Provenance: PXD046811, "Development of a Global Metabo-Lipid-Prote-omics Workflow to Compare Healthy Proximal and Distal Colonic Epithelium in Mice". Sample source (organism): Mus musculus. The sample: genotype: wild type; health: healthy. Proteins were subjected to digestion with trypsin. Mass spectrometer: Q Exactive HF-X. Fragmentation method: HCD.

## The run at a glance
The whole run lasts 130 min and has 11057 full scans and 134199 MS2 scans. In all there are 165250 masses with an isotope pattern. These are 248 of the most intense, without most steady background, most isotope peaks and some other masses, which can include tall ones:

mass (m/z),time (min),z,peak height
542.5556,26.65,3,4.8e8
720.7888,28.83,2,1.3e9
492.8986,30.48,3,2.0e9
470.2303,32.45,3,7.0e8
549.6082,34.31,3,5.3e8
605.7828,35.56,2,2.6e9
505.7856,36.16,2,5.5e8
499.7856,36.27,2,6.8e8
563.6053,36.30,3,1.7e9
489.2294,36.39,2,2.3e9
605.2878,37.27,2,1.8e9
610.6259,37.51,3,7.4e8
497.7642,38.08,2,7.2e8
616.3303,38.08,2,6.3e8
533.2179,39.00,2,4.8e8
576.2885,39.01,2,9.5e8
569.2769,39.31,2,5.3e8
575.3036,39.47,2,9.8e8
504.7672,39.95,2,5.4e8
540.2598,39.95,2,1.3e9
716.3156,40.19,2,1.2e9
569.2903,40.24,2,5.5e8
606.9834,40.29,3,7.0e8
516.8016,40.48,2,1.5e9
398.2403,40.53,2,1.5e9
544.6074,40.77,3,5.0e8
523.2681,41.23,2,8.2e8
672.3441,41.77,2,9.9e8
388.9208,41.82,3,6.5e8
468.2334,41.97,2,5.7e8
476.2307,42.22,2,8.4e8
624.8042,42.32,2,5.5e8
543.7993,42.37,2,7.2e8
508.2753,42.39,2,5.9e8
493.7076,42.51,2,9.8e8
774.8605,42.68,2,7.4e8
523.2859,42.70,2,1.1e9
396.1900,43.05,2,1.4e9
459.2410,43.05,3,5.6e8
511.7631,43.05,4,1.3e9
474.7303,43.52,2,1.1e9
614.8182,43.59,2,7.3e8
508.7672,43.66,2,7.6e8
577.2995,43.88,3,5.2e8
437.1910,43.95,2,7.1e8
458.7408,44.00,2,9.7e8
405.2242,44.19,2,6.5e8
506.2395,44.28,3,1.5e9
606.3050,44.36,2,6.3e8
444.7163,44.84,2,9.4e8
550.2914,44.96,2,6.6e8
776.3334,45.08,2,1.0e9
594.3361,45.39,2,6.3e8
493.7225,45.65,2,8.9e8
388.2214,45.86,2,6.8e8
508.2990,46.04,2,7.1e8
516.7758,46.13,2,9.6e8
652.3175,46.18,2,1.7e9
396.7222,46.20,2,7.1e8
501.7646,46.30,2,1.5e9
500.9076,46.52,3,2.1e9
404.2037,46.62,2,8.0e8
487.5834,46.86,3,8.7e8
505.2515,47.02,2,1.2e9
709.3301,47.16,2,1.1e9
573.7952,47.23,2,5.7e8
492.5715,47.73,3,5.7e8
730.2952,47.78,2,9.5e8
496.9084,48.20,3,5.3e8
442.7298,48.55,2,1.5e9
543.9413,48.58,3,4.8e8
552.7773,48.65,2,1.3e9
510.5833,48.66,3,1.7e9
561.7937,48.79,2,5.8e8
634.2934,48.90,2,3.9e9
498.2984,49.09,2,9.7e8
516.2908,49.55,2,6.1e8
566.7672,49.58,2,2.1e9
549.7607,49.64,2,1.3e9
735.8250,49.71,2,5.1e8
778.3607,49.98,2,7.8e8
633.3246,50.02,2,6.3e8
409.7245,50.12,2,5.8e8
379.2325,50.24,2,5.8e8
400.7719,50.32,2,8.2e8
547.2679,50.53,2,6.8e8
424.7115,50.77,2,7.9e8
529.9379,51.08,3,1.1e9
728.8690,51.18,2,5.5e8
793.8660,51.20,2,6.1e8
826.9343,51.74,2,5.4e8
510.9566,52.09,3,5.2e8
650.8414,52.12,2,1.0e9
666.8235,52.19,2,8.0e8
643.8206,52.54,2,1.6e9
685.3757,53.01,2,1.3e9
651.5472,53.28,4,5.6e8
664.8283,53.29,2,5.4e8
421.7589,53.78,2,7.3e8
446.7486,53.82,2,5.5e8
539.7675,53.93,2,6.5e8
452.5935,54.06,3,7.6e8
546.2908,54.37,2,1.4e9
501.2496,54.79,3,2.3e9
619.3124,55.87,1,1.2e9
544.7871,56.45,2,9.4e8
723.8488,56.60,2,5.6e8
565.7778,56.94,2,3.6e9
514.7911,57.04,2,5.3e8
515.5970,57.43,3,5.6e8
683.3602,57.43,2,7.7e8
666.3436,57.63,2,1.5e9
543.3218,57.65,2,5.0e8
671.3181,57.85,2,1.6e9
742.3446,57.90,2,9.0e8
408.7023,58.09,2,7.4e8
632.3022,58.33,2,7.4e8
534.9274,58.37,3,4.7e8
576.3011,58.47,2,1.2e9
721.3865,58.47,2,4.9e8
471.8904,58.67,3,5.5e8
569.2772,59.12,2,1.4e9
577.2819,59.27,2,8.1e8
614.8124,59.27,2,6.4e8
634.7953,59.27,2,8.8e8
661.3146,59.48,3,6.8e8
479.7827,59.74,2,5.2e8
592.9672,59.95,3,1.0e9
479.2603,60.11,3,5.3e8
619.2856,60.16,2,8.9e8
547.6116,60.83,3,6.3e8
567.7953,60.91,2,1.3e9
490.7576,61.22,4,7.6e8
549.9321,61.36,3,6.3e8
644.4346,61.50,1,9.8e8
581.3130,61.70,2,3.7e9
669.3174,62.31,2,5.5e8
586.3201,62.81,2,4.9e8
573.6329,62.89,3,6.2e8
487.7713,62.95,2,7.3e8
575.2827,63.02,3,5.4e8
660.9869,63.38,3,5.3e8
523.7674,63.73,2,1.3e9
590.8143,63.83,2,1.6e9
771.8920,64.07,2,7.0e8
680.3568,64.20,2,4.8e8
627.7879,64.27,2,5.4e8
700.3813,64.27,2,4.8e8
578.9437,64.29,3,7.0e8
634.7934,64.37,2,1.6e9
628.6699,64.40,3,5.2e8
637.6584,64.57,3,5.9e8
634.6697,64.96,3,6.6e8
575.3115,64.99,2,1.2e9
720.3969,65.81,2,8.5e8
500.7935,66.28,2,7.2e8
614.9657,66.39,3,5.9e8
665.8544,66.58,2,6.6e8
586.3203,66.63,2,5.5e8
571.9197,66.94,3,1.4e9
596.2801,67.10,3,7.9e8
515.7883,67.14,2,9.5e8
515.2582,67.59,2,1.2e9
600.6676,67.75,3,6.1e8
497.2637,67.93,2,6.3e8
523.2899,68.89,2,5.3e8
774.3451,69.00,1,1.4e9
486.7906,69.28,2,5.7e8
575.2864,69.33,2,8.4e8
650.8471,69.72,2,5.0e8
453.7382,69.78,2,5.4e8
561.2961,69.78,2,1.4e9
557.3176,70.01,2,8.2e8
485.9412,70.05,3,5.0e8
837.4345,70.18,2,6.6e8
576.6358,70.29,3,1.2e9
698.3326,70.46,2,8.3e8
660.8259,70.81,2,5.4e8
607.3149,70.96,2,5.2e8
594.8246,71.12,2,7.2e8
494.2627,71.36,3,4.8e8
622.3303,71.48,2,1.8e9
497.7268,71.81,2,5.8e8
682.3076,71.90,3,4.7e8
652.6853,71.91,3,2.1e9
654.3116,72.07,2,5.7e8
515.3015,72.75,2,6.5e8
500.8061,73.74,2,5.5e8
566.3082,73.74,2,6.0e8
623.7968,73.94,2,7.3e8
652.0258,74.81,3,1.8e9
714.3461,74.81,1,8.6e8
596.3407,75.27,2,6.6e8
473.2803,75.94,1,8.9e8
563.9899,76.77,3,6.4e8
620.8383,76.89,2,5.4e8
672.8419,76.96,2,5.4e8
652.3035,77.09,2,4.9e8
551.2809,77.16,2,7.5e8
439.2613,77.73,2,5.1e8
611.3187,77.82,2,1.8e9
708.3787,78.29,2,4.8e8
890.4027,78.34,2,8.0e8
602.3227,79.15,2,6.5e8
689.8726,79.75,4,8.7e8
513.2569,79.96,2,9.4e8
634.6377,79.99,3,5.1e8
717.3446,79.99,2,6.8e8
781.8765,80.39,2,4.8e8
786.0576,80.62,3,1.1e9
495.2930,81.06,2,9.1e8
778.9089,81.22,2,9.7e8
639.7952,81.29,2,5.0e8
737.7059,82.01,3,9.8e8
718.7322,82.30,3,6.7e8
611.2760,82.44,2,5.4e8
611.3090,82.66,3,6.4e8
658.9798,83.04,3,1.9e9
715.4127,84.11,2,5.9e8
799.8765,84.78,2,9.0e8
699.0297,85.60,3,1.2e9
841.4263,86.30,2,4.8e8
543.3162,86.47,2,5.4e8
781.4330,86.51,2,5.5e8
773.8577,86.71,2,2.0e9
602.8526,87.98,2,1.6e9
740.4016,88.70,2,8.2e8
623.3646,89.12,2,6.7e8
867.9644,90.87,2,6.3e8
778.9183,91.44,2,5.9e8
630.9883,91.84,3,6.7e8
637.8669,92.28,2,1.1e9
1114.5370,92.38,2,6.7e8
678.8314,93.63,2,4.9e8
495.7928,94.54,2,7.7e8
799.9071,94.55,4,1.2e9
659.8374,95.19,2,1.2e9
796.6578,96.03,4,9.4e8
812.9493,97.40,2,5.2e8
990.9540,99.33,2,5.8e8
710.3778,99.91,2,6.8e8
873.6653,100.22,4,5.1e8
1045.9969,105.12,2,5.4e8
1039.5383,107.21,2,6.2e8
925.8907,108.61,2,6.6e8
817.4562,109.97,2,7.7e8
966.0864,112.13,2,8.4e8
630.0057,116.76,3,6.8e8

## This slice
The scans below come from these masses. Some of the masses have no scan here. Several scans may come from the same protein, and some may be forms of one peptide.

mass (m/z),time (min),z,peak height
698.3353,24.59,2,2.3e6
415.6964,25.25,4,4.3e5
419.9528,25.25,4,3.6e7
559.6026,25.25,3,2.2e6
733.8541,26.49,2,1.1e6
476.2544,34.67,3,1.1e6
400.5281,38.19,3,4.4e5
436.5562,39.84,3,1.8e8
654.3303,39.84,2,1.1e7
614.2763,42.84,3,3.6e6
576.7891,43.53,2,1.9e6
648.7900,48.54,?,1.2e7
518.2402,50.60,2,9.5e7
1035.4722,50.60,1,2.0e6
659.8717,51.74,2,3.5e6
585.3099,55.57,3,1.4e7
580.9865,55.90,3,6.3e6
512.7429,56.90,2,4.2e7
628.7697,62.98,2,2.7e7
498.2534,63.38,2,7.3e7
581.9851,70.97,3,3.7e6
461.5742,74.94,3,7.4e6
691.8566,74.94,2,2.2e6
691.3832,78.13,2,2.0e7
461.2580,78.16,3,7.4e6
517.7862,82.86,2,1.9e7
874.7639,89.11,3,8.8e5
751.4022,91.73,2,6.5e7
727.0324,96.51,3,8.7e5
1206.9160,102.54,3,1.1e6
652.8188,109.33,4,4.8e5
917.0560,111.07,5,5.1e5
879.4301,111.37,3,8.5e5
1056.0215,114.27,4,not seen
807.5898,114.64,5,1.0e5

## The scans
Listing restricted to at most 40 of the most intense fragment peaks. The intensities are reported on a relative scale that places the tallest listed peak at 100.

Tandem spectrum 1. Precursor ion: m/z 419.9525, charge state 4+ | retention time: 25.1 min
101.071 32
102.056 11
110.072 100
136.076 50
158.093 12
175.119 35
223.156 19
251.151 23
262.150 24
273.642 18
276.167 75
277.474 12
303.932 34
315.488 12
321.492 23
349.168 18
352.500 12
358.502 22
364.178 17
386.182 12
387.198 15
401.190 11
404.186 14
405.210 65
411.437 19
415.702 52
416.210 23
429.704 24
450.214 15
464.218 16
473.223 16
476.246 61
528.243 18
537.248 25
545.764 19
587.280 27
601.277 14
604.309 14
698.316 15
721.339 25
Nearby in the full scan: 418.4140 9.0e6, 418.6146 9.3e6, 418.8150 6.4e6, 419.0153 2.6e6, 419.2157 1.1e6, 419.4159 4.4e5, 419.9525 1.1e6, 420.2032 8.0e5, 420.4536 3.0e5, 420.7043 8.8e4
Sequence: HLEGHFHSQQAETR - high, 99%
From: Insulin-like peptide INSL5 (Insl5, Q9WUG6)
Peak assignments: y1 = 175.119; y2 = 276.167; y3 = 405.210; y4 = 476.246; y5 = 604.309; b2 = 251.151; b6 = 721.339; b7^2 = 429.704; b8^2 = 473.223; b9^2 = 537.248; b9^3 = 358.502; b10^2 = 601.277; b10^3 = 401.190; y1-17 = 158.093; y3-18 = 387.198; y5-17 = 587.280; b8-18^2 = 464.218; b9-18^2 = 528.243; a2 = 223.156; parent-17^4 = 415.702; Imm-Q = 101.071; Imm-E = 102.056; Imm-H = 110.072

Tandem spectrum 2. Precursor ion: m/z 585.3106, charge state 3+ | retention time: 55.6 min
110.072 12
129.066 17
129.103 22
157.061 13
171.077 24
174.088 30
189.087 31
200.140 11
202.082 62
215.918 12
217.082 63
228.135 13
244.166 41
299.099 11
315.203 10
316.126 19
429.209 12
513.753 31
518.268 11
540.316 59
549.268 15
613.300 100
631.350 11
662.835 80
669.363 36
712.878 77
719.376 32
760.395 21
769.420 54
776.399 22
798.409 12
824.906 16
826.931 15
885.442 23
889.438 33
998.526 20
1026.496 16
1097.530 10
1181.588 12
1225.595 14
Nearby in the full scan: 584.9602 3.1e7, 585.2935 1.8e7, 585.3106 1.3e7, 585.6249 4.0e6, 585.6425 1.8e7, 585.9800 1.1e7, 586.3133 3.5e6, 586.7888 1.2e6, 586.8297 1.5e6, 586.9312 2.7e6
Sequence: TDLSGQELVRDPQAPK - fairly high, 90%
From: Insulin-like peptide INSL5 (Insl5, Q9WUG6)
Peak assignments: y2 = 244.166; y3 = 315.203; y5 = 540.316; y12^2 = 669.363; y13^2 = 712.878; y14^2 = 769.420; y15^2 = 826.931; b2 = 217.082; y1-18 = 129.103; a2 = 189.087

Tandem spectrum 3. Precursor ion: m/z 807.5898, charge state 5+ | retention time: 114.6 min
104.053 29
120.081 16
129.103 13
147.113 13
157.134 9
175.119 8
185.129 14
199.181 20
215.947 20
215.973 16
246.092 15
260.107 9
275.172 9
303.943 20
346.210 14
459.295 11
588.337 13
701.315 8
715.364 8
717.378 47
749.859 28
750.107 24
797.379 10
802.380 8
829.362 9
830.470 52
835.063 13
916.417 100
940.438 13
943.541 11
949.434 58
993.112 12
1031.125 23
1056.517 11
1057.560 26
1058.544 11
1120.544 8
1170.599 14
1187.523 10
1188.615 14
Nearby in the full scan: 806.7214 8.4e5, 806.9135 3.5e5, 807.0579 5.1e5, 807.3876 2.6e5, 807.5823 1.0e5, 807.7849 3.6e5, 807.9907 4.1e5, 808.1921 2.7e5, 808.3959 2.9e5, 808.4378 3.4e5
Sequence: LLAEHGGGMDSLTHAGQRPC[+57.0215]DLADEDVMNLLEELAQK - fairly high, 90%
From: Protein phosphatase 1 regulatory subunit 12C (Ppp1r12c, Q3UMT1)
Peak assignments: y1 = 147.113; y2 = 275.172; y3 = 346.210; y4 = 459.295; y5 = 588.337; y6 = 717.378; y7 = 830.470; y8 = 943.541; y10 = 1188.615; b24^3 = 835.063; b26^3 = 916.417; b27^3 = 949.434; b28^3 = 993.112; b29^3 = 1031.125; y1-18 = 129.103; y10-18 = 1170.599; a2 = 199.181; LA-28 internal = 157.134; LA internal = 185.129; MN internal = 246.092; Imm-M = 104.053

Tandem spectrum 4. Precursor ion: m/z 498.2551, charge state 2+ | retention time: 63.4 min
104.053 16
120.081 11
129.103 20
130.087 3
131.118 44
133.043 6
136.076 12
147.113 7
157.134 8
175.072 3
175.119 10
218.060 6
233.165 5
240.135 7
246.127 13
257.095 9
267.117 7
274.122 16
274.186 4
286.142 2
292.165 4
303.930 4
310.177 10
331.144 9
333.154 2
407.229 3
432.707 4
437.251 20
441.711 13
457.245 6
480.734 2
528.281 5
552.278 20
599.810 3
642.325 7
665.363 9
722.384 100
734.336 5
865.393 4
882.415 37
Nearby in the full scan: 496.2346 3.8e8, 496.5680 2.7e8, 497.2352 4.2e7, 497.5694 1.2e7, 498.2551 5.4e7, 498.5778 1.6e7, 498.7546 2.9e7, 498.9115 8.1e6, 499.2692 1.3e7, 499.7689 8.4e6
Sequence: LC[+57.0215]GLDYVR - high, 99%
From: Insulin-like peptide INSL5 (Insl5, Q9WUG6)
Peak assignments: y1 = 175.119; y2 = 274.186; y3 = 437.251; y4 = 552.278; y5 = 665.363; y6 = 722.384; y7 = 882.415; y7^2 = 441.711; b2 = 274.122; b3 = 331.144; y7-17 = 865.393; y7-18^2 = 432.707; a2 = 246.127; C[+57.0215]G internal = 218.060; GLD internal = 286.142; Imm-C(cam) = 133.043; Imm-Y = 136.076

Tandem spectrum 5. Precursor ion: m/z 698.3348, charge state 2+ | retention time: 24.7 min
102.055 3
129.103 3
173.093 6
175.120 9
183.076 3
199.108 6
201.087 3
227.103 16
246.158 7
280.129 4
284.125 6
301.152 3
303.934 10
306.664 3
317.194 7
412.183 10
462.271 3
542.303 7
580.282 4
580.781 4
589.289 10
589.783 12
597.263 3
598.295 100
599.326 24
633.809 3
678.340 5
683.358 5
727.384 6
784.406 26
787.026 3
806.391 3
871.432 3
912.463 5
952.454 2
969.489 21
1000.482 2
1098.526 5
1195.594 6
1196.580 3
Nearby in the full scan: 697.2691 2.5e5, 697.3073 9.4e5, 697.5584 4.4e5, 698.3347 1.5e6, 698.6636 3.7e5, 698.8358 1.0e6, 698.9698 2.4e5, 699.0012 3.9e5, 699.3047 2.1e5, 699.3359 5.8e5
Sequence: EAPEGQGQGPQAAR - high, 99%
From: Protein phosphatase 1 regulatory subunit 12C (Ppp1r12c, Q3UMT1)
Peak assignments: y1 = 175.120; y2 = 246.158; y3 = 317.194; y5 = 542.303; y6 = 599.326; y7 = 727.384; y8 = 784.406; y9 = 912.463; y10 = 969.489; y11 = 1098.526; y12 = 1195.594; y12^2 = 598.295; y13^2 = 633.809; b2 = 201.087; y10-17 = 952.454; y12-18^2 = 589.289; y12-17^2 = 589.783; b2-18 = 183.076; b3-18 = 280.129; a1 = 102.055; a2 = 173.093; PE-28 internal = 199.108; PE internal = 227.103; PEG internal = 284.125; PEGQ internal = 412.183; PEGQGQ internal = 597.263
Likely interfering peptide: RQQQAATSESSNQSETSVR (3+), giving y4 = 462.271; y6 = 678.340; b6 = 683.358; b9 = 1000.482

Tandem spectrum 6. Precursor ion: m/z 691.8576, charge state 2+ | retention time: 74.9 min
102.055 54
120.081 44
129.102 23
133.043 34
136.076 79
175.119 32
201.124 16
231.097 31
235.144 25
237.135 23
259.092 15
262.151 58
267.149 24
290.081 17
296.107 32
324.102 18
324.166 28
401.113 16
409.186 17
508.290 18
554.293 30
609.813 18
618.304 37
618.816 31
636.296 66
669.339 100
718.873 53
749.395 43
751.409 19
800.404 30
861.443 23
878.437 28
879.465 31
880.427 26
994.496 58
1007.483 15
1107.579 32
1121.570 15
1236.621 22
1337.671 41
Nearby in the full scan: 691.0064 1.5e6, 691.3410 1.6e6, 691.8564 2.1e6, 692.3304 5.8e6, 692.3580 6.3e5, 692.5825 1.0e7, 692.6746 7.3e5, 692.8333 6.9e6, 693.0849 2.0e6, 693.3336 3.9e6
Sequence: FFNLNKLEDSR - fairly high, 90%
From: Cytoplasmic aconitate hydratase (Aco1, P28271)
Peak assignments: y1 = 175.119; y2 = 262.151; y7 = 861.443; b3 = 409.186; b9 = 1121.570; y10-17^2 = 609.813; b5-18 = 618.304; a2 = 267.149; Imm-E = 102.055; Imm-F = 120.081
Likely interfering peptide: VHSPSGALEEC[+57.0215]YVTEIDQDKYAVR (4+), giving b2 = 237.135; b3 = 324.166; y4 = 508.290; b8 = 749.395; y6 = 751.409; b9 = 878.437; y7 = 879.465; y8 = 994.496; b10 = 1007.483; y9 = 1107.579; y10 = 1236.621; y11 = 1337.671

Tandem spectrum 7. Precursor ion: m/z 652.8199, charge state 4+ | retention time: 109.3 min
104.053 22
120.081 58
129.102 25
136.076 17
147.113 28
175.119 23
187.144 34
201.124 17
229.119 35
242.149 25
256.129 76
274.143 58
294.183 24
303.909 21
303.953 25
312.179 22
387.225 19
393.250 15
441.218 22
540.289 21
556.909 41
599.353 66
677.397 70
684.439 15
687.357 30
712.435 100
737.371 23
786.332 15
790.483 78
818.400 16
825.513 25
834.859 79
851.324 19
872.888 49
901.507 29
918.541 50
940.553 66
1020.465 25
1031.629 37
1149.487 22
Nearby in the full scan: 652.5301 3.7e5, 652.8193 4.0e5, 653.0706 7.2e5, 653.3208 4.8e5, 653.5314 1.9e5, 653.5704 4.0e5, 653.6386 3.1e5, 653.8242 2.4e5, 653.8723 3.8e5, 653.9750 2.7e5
Sequence: ERISLLLDPGSFMESDMFVEHR - high, 99%
From: Propionyl-CoA carboxylase beta chain, mitochondrial (Pccb, Q99MN9)
Peak assignments: y1 = 175.119; y2 = 312.179; y3 = 441.218; y4 = 540.289; y5 = 687.357; y6 = 818.400; y8 = 1020.465; y9 = 1149.487; y13^2 = 786.332; y14^2 = 834.859; y14^3 = 556.909; b5 = 599.353; b6 = 712.435; b7 = 825.513; b8 = 940.553; a6 = 684.439; IS internal = 201.124; LD internal = 229.119; Imm-M = 104.053; Imm-F = 120.081

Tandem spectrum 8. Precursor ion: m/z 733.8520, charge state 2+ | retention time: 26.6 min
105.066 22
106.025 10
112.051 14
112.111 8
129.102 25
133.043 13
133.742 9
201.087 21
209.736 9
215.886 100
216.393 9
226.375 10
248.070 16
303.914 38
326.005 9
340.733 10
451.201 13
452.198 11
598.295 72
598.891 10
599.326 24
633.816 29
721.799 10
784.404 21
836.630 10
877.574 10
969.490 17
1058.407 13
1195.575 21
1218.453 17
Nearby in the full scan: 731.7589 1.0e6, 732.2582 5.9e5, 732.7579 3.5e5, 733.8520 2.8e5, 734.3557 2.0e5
Against scan 5, this peptide measures about 71.03 Da heavier. The peaks in common include scan 5's y6, y8, y10, y12, y12^2 and y13^2.
Sequence: AEAPEGQGQGPQAAR - fairly high, 90%
From: a variant or close relative of Protein phosphatase 1 regulatory subunit 12C (Ppp1r12c, Q3UMT1)
Peak assignments: y6 = 599.326; y8 = 784.404; y10 = 969.490; y12 = 1195.575; y12^2 = 598.295; y13^2 = 633.816; b2 = 201.087

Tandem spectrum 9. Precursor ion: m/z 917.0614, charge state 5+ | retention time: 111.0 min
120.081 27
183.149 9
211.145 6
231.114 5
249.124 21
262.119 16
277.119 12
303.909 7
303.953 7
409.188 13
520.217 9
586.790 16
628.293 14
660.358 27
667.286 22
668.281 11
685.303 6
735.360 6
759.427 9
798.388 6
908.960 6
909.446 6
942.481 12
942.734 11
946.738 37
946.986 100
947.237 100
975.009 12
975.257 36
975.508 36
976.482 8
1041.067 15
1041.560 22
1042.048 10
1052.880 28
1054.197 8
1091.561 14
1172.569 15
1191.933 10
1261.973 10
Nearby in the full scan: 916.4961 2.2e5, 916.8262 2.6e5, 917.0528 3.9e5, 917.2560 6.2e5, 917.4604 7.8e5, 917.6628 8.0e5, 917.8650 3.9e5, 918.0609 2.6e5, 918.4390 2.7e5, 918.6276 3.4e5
Sequence: EFFNFLPLSSQDPAPIREC[+57.0215]HDPSDRLVPELDTVVPLESSK - low, 60%; anything else - low, 40%
From: Propionyl-CoA carboxylase beta chain, mitochondrial (Pccb, Q99MN9), if the peptide is right
Peak assignments: y6 = 660.358; y7 = 759.427; y19^2 = 1041.067; y28^3 = 1052.880; y32^3 = 1191.933; y34^3 = 1261.973; b2 = 277.119; b5 = 685.303; b6 = 798.388; b4-18 = 520.217; b5-18 = 667.286; b5-17 = 668.281; a2 = 249.124; FFN internal = 409.188; PLSSQD internal = 628.293; Imm-F = 120.081; y19^2 isotope = 1041.560

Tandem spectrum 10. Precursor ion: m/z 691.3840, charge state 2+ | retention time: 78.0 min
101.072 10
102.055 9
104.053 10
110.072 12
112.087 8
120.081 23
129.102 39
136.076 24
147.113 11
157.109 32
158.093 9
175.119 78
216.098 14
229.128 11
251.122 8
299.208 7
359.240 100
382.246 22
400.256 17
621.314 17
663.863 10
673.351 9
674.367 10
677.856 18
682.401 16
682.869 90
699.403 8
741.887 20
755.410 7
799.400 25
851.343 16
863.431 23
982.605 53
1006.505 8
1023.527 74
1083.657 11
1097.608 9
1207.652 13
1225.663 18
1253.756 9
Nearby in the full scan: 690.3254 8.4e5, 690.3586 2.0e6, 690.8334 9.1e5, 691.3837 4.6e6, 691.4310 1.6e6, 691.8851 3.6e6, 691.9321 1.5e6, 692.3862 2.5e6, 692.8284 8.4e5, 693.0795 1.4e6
Sequence: RQFIYSLDLAR - fairly high, 90%
From: GDP-L-fucose synthase (Gfus, P23591)
Peak assignments: y1 = 175.119; y3 = 359.240; y9 = 1097.608; y10 = 1225.663; b8 = 1023.527; b10 = 1207.652; y1-18 = 157.109; y1-17 = 158.093; y2-17 = 229.128; b8-17 = 1006.505; parent-17^2 = 682.869; Imm-Q = 101.072; Imm-R-17 = 112.087; Imm-F = 120.081; Imm-Y = 136.076

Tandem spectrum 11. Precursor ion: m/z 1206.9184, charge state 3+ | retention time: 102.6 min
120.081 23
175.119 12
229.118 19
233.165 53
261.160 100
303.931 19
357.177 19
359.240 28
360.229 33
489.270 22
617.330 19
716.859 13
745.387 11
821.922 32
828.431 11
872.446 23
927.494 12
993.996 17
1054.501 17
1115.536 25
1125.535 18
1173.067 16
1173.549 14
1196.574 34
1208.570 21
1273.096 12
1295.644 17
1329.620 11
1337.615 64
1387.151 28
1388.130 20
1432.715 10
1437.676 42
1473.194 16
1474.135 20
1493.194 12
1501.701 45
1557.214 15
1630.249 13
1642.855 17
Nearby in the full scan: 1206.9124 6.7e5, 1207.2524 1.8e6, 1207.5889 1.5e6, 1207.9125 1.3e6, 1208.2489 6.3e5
Sequence: no confident match

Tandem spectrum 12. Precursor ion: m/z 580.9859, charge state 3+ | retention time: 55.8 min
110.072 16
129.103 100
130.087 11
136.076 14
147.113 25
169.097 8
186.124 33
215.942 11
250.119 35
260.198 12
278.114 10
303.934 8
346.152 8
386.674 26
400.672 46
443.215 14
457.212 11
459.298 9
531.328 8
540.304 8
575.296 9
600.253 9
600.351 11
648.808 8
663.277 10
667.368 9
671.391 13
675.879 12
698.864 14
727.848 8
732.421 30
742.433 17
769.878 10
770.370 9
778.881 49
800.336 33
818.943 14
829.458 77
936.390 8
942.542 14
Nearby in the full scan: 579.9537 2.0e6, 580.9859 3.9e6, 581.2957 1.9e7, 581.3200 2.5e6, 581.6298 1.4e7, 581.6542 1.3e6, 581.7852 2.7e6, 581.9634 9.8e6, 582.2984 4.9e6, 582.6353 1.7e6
Sequence: NYLQLLDRHEPSKK - fairly high, 90%
From: Insulin-like peptide INSL5 (Insl5, Q9WUG6)
Peak assignments: y1 = 147.113; y4 = 459.298; y11^2 = 675.879; y12^2 = 732.421; b2 = 278.114; y1-18 = 129.103; y1-17 = 130.087; y11-17^2 = 667.368; a2 = 250.119; Imm-H = 110.072; Imm-Y = 136.076
Likely interfering peptide: GKC[+57.0215]TTDHISAAGPWLK (3+), giving b2 = 186.124; y2 = 260.198; b3 = 346.152; y5 = 600.351; b6 = 663.277; y6 = 671.391; b7 = 800.336; y8 = 829.458; y9 = 942.542

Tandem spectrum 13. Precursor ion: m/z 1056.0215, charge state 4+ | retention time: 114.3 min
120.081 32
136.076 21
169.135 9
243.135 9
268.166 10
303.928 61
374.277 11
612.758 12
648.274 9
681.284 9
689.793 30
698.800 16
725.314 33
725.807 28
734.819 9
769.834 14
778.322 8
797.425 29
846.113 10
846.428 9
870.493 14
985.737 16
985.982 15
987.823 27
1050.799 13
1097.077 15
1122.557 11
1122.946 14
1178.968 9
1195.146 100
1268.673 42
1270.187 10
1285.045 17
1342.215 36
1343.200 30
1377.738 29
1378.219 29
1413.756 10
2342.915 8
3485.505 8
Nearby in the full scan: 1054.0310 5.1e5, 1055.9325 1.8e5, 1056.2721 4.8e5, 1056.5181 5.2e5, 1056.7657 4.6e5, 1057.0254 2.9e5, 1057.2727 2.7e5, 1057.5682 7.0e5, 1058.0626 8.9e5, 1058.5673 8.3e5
Sequence: ATIANM[+15.9949]C[+57.0215]PEYGATAAFFPVDEVSIAYLLQTGREEDKVK - low, 60%; anything else - low, 40%
From: Cytoplasmic aconitate hydratase (Aco1, P28271), if the peptide is right
Peak assignments: y3 = 374.277; y19^2 = 1097.077; y21^2 = 1195.146; y22^2 = 1268.673; y22^3 = 846.113; y23^2 = 1342.215; y24^2 = 1377.738; b7 = 778.322; b3-18 = 268.166; Imm-F = 120.081; Imm-Y = 136.076

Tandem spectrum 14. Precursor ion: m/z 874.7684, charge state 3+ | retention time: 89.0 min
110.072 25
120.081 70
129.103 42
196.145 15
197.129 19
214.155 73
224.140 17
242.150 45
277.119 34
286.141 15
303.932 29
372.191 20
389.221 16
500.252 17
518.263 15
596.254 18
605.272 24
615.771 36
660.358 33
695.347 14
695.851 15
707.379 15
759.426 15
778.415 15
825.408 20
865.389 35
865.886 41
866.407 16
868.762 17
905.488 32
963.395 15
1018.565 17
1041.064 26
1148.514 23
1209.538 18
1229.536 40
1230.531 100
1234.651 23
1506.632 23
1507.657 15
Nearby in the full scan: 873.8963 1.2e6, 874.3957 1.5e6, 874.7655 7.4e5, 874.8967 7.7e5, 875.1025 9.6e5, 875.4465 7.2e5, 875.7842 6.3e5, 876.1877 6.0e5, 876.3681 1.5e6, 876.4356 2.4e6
Sequence: EC[+57.0215]HDPSDRLVPELDTVVPLESSK - low, 60%; anything else - low, 40%
From: Propionyl-CoA carboxylase beta chain, mitochondrial (Pccb, Q99MN9), if the peptide is right
Peak assignments: y6 = 660.358; y7 = 759.426; y13^2 = 707.379; y19^2 = 1041.064; b10 = 1209.538; b10^2 = 605.272; y1-18 = 129.103; parent-18^3 = 868.762; Imm-H = 110.072

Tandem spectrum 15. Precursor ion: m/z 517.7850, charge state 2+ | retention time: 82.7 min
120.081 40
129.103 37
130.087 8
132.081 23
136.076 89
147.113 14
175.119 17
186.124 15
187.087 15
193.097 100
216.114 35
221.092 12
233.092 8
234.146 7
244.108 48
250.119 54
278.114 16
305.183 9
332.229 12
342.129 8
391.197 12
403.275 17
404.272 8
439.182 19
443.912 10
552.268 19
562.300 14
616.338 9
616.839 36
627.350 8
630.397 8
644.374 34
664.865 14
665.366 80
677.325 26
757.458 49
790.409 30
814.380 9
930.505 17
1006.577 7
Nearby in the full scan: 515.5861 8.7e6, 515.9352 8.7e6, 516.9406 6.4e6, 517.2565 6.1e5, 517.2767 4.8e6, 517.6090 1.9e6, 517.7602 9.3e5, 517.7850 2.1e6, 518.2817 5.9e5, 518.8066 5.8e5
Sequence: NYLQLLDR - fairly high, 90%
From: Insulin-like peptide INSL5 (Insl5, Q9WUG6)
Peak assignments: y1 = 175.119; y5 = 644.374; y6 = 757.458; b2 = 278.114; b3 = 391.197; y5-17 = 627.350; a2 = 250.119; Imm-Y = 136.076

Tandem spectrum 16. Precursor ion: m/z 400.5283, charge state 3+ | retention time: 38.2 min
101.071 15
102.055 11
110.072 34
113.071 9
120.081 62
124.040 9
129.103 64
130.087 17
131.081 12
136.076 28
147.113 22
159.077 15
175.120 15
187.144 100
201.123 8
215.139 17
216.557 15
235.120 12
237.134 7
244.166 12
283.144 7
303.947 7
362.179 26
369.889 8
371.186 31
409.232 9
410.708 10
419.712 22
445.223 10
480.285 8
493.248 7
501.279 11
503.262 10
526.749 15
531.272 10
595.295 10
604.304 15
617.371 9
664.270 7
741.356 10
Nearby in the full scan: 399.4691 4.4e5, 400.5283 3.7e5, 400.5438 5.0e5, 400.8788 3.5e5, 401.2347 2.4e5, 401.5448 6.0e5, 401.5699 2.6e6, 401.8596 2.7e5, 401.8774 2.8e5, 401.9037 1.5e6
Sequence: not identified

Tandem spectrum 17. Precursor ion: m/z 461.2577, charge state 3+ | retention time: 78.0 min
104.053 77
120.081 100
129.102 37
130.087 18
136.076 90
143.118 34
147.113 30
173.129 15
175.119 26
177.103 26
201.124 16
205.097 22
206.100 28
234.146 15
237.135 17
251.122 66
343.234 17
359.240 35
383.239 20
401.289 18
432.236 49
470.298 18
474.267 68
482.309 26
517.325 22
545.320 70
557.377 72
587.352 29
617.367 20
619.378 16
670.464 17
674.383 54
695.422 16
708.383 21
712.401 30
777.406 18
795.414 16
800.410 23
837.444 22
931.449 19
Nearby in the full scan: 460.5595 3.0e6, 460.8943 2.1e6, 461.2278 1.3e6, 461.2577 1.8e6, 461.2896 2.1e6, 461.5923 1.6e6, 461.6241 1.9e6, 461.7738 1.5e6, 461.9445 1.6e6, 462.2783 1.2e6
Sequence: RQFIYSLDLAR - high, 99%
From: GDP-L-fucose synthase (Gfus, P23591)
Peak assignments: y1 = 175.119; y3 = 359.240; y4 = 474.267; y5 = 587.352; y6 = 674.383; y7 = 837.444; b3 = 432.236; b4 = 545.320; b5 = 708.383; b6 = 795.414; b6-18 = 777.406; a4 = 517.325; SL-28 internal = 173.129; SL internal = 201.124; Imm-F = 120.081; Imm-Y = 136.076
Likely interfering peptide: KLDLFANVVHVK (3+), giving y1 = 147.113; y3 = 383.239; b4 = 470.298; y4 = 482.309; b5 = 617.367; y6 = 695.422

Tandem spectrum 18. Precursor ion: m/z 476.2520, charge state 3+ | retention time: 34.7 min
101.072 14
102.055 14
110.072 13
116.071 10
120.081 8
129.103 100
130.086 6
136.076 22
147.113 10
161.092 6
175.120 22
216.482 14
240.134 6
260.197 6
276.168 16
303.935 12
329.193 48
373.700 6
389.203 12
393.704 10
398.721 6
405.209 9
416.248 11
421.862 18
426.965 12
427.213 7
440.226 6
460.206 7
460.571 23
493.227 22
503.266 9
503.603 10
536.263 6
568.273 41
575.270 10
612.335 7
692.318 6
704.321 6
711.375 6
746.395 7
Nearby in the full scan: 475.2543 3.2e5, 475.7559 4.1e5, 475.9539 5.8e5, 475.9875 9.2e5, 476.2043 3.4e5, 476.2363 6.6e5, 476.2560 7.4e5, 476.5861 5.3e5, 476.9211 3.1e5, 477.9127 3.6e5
Sequence: KRPYNSIYETR - high, 99%
From: Pre-mRNA-splicing factor SLU7 (Slu7, Q8BHJ9)
Peak assignments: y1 = 175.120; y2 = 276.168; y3 = 405.209; y4 = 568.273; b6 = 746.395; b6^2 = 373.700; b8-17^2 = 503.266; SIYE internal = 493.227; Imm-E = 102.055; Imm-Y = 136.076

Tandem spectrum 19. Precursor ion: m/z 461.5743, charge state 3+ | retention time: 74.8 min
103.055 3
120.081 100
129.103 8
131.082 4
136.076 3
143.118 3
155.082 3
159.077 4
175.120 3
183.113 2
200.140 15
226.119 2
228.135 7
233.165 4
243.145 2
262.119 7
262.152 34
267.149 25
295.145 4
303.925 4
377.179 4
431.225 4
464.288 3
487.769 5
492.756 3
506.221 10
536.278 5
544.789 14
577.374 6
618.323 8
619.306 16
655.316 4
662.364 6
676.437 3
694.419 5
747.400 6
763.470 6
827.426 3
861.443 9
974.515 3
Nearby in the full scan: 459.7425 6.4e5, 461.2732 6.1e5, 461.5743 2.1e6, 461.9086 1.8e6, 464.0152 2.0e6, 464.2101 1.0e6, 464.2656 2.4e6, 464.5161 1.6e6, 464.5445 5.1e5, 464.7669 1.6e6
The same neutral mass as scan 6, in a different charge state and at about the same time. The peaks in common include that scan's y1, y2 and y7.
Sequence: FFNLNKLEDSR - high, 99%
From: Cytoplasmic aconitate hydratase (Aco1, P28271)
Peak assignments: y1 = 175.120; y2 = 262.152; y3 = 377.179; y4 = 506.221; y5 = 619.306; y6 = 747.400; y7 = 861.443; y7^2 = 431.225; y8^2 = 487.769; y9^2 = 544.789; y10^2 = 618.323; b2 = 295.145; y9-17^2 = 536.278; a2 = 267.149; NL-28 internal = 200.140; NL internal = 228.135; NK internal = 243.145; FN internal = 262.119; Imm-F = 120.081

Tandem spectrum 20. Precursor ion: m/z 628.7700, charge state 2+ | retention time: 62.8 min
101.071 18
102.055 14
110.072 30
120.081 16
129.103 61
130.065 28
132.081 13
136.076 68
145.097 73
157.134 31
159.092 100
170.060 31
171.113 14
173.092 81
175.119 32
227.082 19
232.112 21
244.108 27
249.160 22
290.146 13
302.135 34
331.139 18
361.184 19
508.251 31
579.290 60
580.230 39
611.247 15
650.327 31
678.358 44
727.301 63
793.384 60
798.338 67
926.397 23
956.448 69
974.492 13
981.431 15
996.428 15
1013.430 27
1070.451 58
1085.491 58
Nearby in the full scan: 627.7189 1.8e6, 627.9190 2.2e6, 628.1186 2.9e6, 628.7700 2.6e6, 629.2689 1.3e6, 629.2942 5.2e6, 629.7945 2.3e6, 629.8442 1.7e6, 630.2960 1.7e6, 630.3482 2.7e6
Sequence: WGSQAFC[+57.0215]NMR - high, 99%
From: Cytoplasmic aconitate hydratase (Aco1, P28271)
Peak assignments: y1 = 175.119; y4 = 580.230; y5 = 727.301; y6 = 798.338; y7 = 926.397; y8 = 1013.430; y9 = 1070.451; b2 = 244.108; b3 = 331.139; Imm-Q = 101.071; Imm-F = 120.081; Imm-W = 159.092
Likely interfering peptide: TAEYDVAFGER (2+), giving b2 = 173.092; b3 = 302.135; y3 = 361.184; y4 = 508.251; y5 = 579.290; y6 = 678.358; y7 = 793.384; y8 = 956.448; y9 = 1085.491

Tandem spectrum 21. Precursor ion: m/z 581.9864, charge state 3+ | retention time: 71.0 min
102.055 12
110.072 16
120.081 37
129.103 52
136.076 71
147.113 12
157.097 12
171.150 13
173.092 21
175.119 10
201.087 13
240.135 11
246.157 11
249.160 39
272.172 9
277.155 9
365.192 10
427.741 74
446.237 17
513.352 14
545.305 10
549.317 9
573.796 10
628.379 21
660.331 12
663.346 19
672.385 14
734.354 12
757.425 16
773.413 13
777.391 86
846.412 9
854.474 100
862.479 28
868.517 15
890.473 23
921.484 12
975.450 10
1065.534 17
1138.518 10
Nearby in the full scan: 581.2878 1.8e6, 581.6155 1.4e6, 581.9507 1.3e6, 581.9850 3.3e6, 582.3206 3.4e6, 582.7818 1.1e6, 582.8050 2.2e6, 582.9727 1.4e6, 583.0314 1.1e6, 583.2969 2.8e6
Sequence: ERYTINIPEDLKPR - high, 99%
From: Cytoplasmic aconitate hydratase (Aco1, P28271)
Peak assignments: y1 = 175.119; y2 = 272.172; y4 = 513.352; y5 = 628.379; y6 = 757.425; y7 = 854.474; y7^2 = 427.741; b5 = 663.346; b6 = 777.391; b7 = 890.473; a1 = 102.055; a7 = 862.479; Imm-Y = 136.076
Likely interfering peptide: YLAEKYEWDVAEAR (3+), giving y2 = 246.157; b2 = 277.155; y4 = 446.237; y5 = 545.305; y6 = 660.331; y7 = 846.412; y8 = 975.450; y9 = 1138.518

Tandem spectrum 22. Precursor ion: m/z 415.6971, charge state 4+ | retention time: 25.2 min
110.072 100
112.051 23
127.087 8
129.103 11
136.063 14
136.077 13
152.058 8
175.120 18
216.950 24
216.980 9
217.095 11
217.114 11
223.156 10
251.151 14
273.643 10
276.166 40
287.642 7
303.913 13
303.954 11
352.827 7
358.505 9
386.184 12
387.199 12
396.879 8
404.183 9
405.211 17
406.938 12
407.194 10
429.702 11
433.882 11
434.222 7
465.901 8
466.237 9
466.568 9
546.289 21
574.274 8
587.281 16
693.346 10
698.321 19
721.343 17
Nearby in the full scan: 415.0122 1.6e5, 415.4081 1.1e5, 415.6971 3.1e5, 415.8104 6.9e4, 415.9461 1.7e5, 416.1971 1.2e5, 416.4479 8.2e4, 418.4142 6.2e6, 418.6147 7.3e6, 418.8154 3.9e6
Compared with scan 1, this peptide measures about 17.02 Da lighter. Shared peaks include that scan's b2, b6, b7^2, b9^3, y1, y2 and y3. Moved by the same mass: that scan's y5 to 587.281.
Sequence: HLEGHFHSQQ[-17.0265]AETR - low, 55%; HLEGHFHSQ[-17.0265]QAETR - very low, 15%; anything else - very low, 30%
From: Insulin-like peptide INSL5 (Insl5, Q9WUG6), if the peptide is right
Peak assignments for the leading candidate: y1 = 175.120; y2 = 276.166; y3 = 405.211; y5 = 587.281; b2 = 251.151; b5 = 574.274; b5^2 = 287.642; b6 = 721.343; b7^2 = 429.702; b9^3 = 358.505; y3-18 = 387.199; y6-17 = 698.321; a2 = 223.156; a6 = 693.346; Imm-H = 110.072

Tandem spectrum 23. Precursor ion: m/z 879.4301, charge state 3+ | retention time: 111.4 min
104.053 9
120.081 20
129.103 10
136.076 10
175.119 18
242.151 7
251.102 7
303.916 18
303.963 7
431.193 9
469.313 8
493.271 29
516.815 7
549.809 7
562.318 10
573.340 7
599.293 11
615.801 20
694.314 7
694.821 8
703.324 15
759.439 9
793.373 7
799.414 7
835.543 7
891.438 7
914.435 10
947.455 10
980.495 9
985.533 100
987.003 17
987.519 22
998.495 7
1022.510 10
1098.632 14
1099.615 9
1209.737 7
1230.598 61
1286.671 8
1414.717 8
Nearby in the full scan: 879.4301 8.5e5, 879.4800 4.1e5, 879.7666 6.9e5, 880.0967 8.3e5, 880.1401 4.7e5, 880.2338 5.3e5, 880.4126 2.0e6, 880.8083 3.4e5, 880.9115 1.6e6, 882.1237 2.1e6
Sequence: LTHEYLSTAPFADYLDSIYFNR - low, 60%; anything else - low, 40%
From: G protein-coupled receptor kinase 6 (Grk6, O70293), if the peptide is right
Peak assignments: y1 = 175.119; y4 = 599.293; y6 = 799.414; y7 = 914.435; b9-18 = 998.495; Imm-F = 120.081; Imm-Y = 136.076

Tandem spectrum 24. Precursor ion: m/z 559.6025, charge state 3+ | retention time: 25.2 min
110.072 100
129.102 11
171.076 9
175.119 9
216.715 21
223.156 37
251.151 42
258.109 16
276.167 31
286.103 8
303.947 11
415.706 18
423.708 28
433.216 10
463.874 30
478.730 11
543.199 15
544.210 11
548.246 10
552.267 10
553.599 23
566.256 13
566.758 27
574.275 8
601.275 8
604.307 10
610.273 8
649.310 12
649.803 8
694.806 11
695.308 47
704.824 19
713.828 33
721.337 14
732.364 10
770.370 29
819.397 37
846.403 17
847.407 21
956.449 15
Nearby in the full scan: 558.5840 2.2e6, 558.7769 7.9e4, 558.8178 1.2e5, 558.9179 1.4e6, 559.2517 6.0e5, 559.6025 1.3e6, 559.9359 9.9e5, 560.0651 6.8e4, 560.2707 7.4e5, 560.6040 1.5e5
Same neutral mass as scan 1, in a different charge state and at about the same time. Shared peaks include that scan's b2, b6, b10^2, y1, y2 and y5.
Sequence: HLEGHFHSQQAETR - high, 99%
From: Insulin-like peptide INSL5 (Insl5, Q9WUG6)
Peak assignments: y1 = 175.119; y2 = 276.167; y5 = 604.307; y6 = 732.364; y7 = 819.397; y8 = 956.449; y8^2 = 478.730; y9^2 = 552.267; y11^2 = 649.310; y12^2 = 713.828; y13^2 = 770.370; b2 = 251.151; b5 = 574.275; b6 = 721.337; b10^2 = 601.275; y12-18^2 = 704.824; a2 = 223.156; parent-18^3 = 553.599; Imm-H = 110.072

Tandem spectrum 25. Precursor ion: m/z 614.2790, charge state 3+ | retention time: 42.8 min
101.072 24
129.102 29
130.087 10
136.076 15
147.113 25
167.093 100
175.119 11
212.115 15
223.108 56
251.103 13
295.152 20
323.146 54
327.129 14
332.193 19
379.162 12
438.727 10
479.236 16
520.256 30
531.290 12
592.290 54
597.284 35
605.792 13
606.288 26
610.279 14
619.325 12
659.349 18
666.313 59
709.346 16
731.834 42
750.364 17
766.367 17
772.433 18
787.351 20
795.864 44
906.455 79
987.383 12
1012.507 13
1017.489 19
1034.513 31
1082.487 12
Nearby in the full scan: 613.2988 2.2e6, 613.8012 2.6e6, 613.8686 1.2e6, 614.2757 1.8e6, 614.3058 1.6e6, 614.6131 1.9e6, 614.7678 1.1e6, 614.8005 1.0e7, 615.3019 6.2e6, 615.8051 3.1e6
Sequence: SYQMPVRDEESESQR - fairly high, 90%
From: Protein phosphatase 1 regulatory subunit 12C (Ppp1r12c, Q3UMT1)
Peak assignments: y1 = 175.119; y5 = 606.288; y11^2 = 666.313; y12^2 = 731.834; y13^2 = 795.864; b2 = 251.103; b3 = 379.162; y13-17^2 = 787.351; a2 = 223.108; Imm-Q = 101.072; Imm-Y = 136.076

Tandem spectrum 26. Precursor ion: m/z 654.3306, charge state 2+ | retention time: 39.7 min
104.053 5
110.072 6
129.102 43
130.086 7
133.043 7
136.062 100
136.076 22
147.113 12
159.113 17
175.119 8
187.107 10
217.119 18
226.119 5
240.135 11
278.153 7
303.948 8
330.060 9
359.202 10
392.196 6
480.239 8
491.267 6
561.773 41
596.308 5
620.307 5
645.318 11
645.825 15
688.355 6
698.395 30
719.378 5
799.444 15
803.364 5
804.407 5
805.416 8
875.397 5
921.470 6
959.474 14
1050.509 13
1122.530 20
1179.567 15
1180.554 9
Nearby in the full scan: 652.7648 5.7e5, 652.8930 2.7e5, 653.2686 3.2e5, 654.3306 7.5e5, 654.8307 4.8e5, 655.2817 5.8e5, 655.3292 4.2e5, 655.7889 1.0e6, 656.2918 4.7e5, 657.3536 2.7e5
Sequence: KEETTVEVNMK - high, 99%
From: ATP-dependent RNA helicase DHX29 (Dhx29, Q6PGC1)
Peak assignments: y1 = 147.113; y2 = 278.153; y3 = 392.196; y4 = 491.267; y5 = 620.307; y6 = 719.378; y8 = 921.470; y9 = 1050.509; y10 = 1179.567; b6 = 688.355; y1-18 = 129.102; y1-17 = 130.086; b2-18 = 240.135; parent-18^2 = 645.318; parent-17^2 = 645.825; Imm-M = 104.053

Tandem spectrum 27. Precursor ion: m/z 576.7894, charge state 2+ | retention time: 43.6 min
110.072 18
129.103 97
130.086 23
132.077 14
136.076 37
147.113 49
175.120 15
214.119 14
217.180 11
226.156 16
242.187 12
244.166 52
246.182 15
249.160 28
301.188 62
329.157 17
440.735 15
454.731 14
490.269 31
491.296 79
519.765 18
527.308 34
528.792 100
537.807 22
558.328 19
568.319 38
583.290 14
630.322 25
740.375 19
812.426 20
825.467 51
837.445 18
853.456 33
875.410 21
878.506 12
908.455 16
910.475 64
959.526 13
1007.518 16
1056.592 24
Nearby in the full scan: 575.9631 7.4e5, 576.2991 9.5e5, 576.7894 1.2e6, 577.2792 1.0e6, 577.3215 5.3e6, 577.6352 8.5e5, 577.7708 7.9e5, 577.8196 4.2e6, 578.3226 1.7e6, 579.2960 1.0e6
Sequence: NC[+57.0215]DEFLVKK - fairly high, 90%
From: Cytoplasmic aconitate hydratase (Aco1, P28271)
Peak assignments: y1 = 147.113; y7 = 878.506; y8^2 = 519.765; y1-18 = 129.103; y1-17 = 130.086

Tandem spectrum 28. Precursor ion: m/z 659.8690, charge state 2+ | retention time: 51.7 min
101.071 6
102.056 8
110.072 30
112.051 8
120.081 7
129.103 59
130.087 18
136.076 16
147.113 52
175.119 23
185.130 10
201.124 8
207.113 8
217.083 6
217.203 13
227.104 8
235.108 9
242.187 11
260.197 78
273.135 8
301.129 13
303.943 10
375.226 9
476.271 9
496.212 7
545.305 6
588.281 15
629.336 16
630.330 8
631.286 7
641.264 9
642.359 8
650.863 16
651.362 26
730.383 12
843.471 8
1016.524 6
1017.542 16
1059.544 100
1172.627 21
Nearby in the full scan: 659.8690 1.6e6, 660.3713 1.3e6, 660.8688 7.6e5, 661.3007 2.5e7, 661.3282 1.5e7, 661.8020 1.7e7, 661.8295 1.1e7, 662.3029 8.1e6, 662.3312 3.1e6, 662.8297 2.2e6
Sequence: RSTQGVTLTDLK - high, 99%
From: Protein phosphatase 1 regulatory subunit 12C (Ppp1r12c, Q3UMT1)
Peak assignments: y1 = 147.113; y2 = 260.197; y3 = 375.226; y4 = 476.271; b6 = 629.336; b7 = 730.383; b8 = 843.471; b10 = 1059.544; b11 = 1172.627; y1-18 = 129.103; y1-17 = 130.087; y2-18 = 242.187; parent-18^2 = 650.863; parent-17^2 = 651.362; VT internal = 201.124; TD internal = 217.083; Imm-Q = 101.071

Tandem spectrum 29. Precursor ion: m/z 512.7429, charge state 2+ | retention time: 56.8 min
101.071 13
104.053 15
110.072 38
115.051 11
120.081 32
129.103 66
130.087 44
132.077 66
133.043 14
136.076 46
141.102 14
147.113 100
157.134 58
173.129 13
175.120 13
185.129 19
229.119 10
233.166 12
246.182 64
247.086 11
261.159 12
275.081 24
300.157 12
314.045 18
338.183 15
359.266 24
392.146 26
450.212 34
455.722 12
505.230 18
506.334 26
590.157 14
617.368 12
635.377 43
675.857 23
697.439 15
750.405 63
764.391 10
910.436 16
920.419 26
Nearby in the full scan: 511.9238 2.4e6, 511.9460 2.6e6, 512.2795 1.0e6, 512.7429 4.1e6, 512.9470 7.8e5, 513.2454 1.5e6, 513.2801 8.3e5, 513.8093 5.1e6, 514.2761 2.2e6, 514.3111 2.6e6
Compared with scan 27, the neutral mass is about 128.09 Da lighter. The peaks in common include that scan's y1. Shifted by that mass, divided by the ion's charge: scan 27's y7 to 750.405 (y6 here), y8^2 to 455.722 (y7^2 here).
Sequence: NC[+57.0215]DEFLVK - high, 99%
From: Cytoplasmic aconitate hydratase (Aco1, P28271)
Peak assignments: y1 = 147.113; y2 = 246.182; y3 = 359.266; y4 = 506.334; y5 = 635.377; y6 = 750.405; y7 = 910.436; y7^2 = 455.722; b2 = 275.081; y1-18 = 129.103; y1-17 = 130.087; y5-18 = 617.368; a2 = 247.086; FL-28 internal = 233.166; FL internal = 261.159; DEF internal = 392.146; DEFL internal = 505.230; Imm-F = 120.081; Imm-C(cam) = 133.043

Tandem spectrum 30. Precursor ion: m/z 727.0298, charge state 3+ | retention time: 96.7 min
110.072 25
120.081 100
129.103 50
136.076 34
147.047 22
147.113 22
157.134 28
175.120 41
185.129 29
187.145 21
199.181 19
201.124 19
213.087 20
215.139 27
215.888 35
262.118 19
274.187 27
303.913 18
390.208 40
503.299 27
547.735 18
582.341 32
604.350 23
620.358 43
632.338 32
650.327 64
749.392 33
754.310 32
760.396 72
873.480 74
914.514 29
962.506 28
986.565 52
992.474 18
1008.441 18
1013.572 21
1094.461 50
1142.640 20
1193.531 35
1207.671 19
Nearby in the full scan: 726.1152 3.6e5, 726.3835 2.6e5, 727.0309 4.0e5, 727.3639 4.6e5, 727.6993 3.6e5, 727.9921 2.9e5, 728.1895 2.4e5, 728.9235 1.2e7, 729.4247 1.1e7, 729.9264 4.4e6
Sequence: EHVEVC[+57.0215]PDAGVIIQELSQR - high, 99%
From: Protein arginine methyltransferase NDUFAF7, mitochondrial (Ndufaf7, Q9CWG8)
Peak assignments: y1 = 175.120; y3 = 390.208; y4 = 503.299; y5 = 632.338; y6 = 760.396; y7 = 873.480; y8 = 986.565; b10 = 1094.461; b10^2 = 547.735; b11 = 1193.531; Imm-H = 110.072

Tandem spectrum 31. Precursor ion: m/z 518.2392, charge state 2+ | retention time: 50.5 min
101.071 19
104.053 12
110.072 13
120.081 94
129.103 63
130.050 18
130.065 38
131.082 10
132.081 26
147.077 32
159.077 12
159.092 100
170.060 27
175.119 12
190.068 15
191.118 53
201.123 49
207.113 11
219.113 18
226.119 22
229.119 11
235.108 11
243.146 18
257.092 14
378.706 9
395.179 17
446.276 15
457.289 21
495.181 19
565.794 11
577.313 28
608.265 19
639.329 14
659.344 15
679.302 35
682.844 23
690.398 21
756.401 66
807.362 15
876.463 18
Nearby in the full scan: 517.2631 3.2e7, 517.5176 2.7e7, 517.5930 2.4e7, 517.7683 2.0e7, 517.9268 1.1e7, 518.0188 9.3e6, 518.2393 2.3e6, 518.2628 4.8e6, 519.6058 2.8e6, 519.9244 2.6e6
Sequence: DLQALC[+57.0215]C[+57.0215]R - high, 99%
From: Insulin-like peptide INSL5 (Insl5, Q9WUG6)
Peak assignments: y1 = 175.119; y3 = 495.181; y4 = 608.265; y5 = 679.302; y6 = 807.362; b2 = 229.119; a2 = 201.123; Imm-Q = 101.071

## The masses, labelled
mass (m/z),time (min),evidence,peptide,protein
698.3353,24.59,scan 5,EAPEGQGQGPQAAR,Ppp1r12c
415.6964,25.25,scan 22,HLEGHFHSQQ[-17.0265]AETR (uncertain),"Insl5, if the peptide is right"
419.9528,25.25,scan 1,HLEGHFHSQQAETR,Insl5
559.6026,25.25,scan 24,HLEGHFHSQQAETR,Insl5
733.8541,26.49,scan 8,AEAPEGQGQGPQAAR,a variant or close relative of Ppp1r12c
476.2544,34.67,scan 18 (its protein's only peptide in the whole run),KRPYNSIYETR,Slu7 (rests on one peptide)
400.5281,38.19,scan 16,unknown,-
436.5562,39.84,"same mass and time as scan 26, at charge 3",KEETTVEVNMK,Dhx29
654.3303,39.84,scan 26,KEETTVEVNMK,Dhx29
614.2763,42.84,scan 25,SYQMPVRDEESESQR,Ppp1r12c
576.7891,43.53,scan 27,NC[+57.0215]DEFLVKK,Aco1
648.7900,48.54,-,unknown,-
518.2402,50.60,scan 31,DLQALC[+57.0215]C[+57.0215]R,Insl5
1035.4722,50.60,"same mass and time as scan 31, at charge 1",DLQALC[+57.0215]C[+57.0215]R,Insl5
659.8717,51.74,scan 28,RSTQGVTLTDLK,Ppp1r12c
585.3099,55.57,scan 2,TDLSGQELVRDPQAPK,Insl5
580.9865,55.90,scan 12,NYLQLLDRHEPSKK,Insl5
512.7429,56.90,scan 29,NC[+57.0215]DEFLVK,Aco1
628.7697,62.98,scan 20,WGSQAFC[+57.0215]NMR,Aco1
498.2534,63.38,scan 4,LC[+57.0215]GLDYVR,Insl5
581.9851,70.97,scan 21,ERYTINIPEDLKPR,Aco1
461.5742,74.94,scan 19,FFNLNKLEDSR,Aco1
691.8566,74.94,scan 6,FFNLNKLEDSR,Aco1
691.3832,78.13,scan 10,RQFIYSLDLAR,Gfus
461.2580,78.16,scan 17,RQFIYSLDLAR,Gfus
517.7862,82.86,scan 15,NYLQLLDR,Insl5
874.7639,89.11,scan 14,EC[+57.0215]HDPSDRLVPELDTVVPLESSK (uncertain),"Pccb, if the peptide is right"
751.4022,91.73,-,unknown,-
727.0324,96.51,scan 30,EHVEVC[+57.0215]PDAGVIIQELSQR,Ndufaf7
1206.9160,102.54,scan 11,unknown,-
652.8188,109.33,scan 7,ERISLLLDPGSFMESDMFVEHR,Pccb
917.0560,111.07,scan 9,EFFNFLPLSSQDPAPIREC[+57.0215]HDPSDRLVPELDTVVPLESSK (uncertain),"Pccb, if the peptide is right"
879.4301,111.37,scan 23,LTHEYLSTAPFADYLDSIYFNR (uncertain),"Grk6, if the peptide is right"
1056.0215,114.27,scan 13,ATIANM[+15.9949]C[+57.0215]PEYGATAAFFPVDEVSIAYLLQTGREEDKVK (uncertain),"Aco1, if the peptide is right"
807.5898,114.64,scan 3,LLAEHGGGMDSLTHAGQRPC[+57.0215]DLADEDVMNLLEELAQK,Ppp1r12c

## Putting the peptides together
- Scans 1, 2, 4, 12, 15, 24 and 31: 6 peptides of Insulin-like peptide INSL5 (Insl5, Q9WUG6). These scans cover residues 28-35, 49-76, 85-100 and 116-123 of its 135 residues. Scan 22 may belong here too.
- Scans 3, 5, 8, 25 and 28: 5 peptides of Protein phosphatase 1 regulatory subunit 12C (Ppp1r12c, Q3UMT1) or of its close relatives.
- Scans 6, 19, 20, 21, 27 and 29: 5 peptides of Cytoplasmic aconitate hydratase (Aco1, P28271). These scans cover residues 21-31, 49-57, 159-168 and 833-846 of its 889 residues. Scan 13 may belong here too.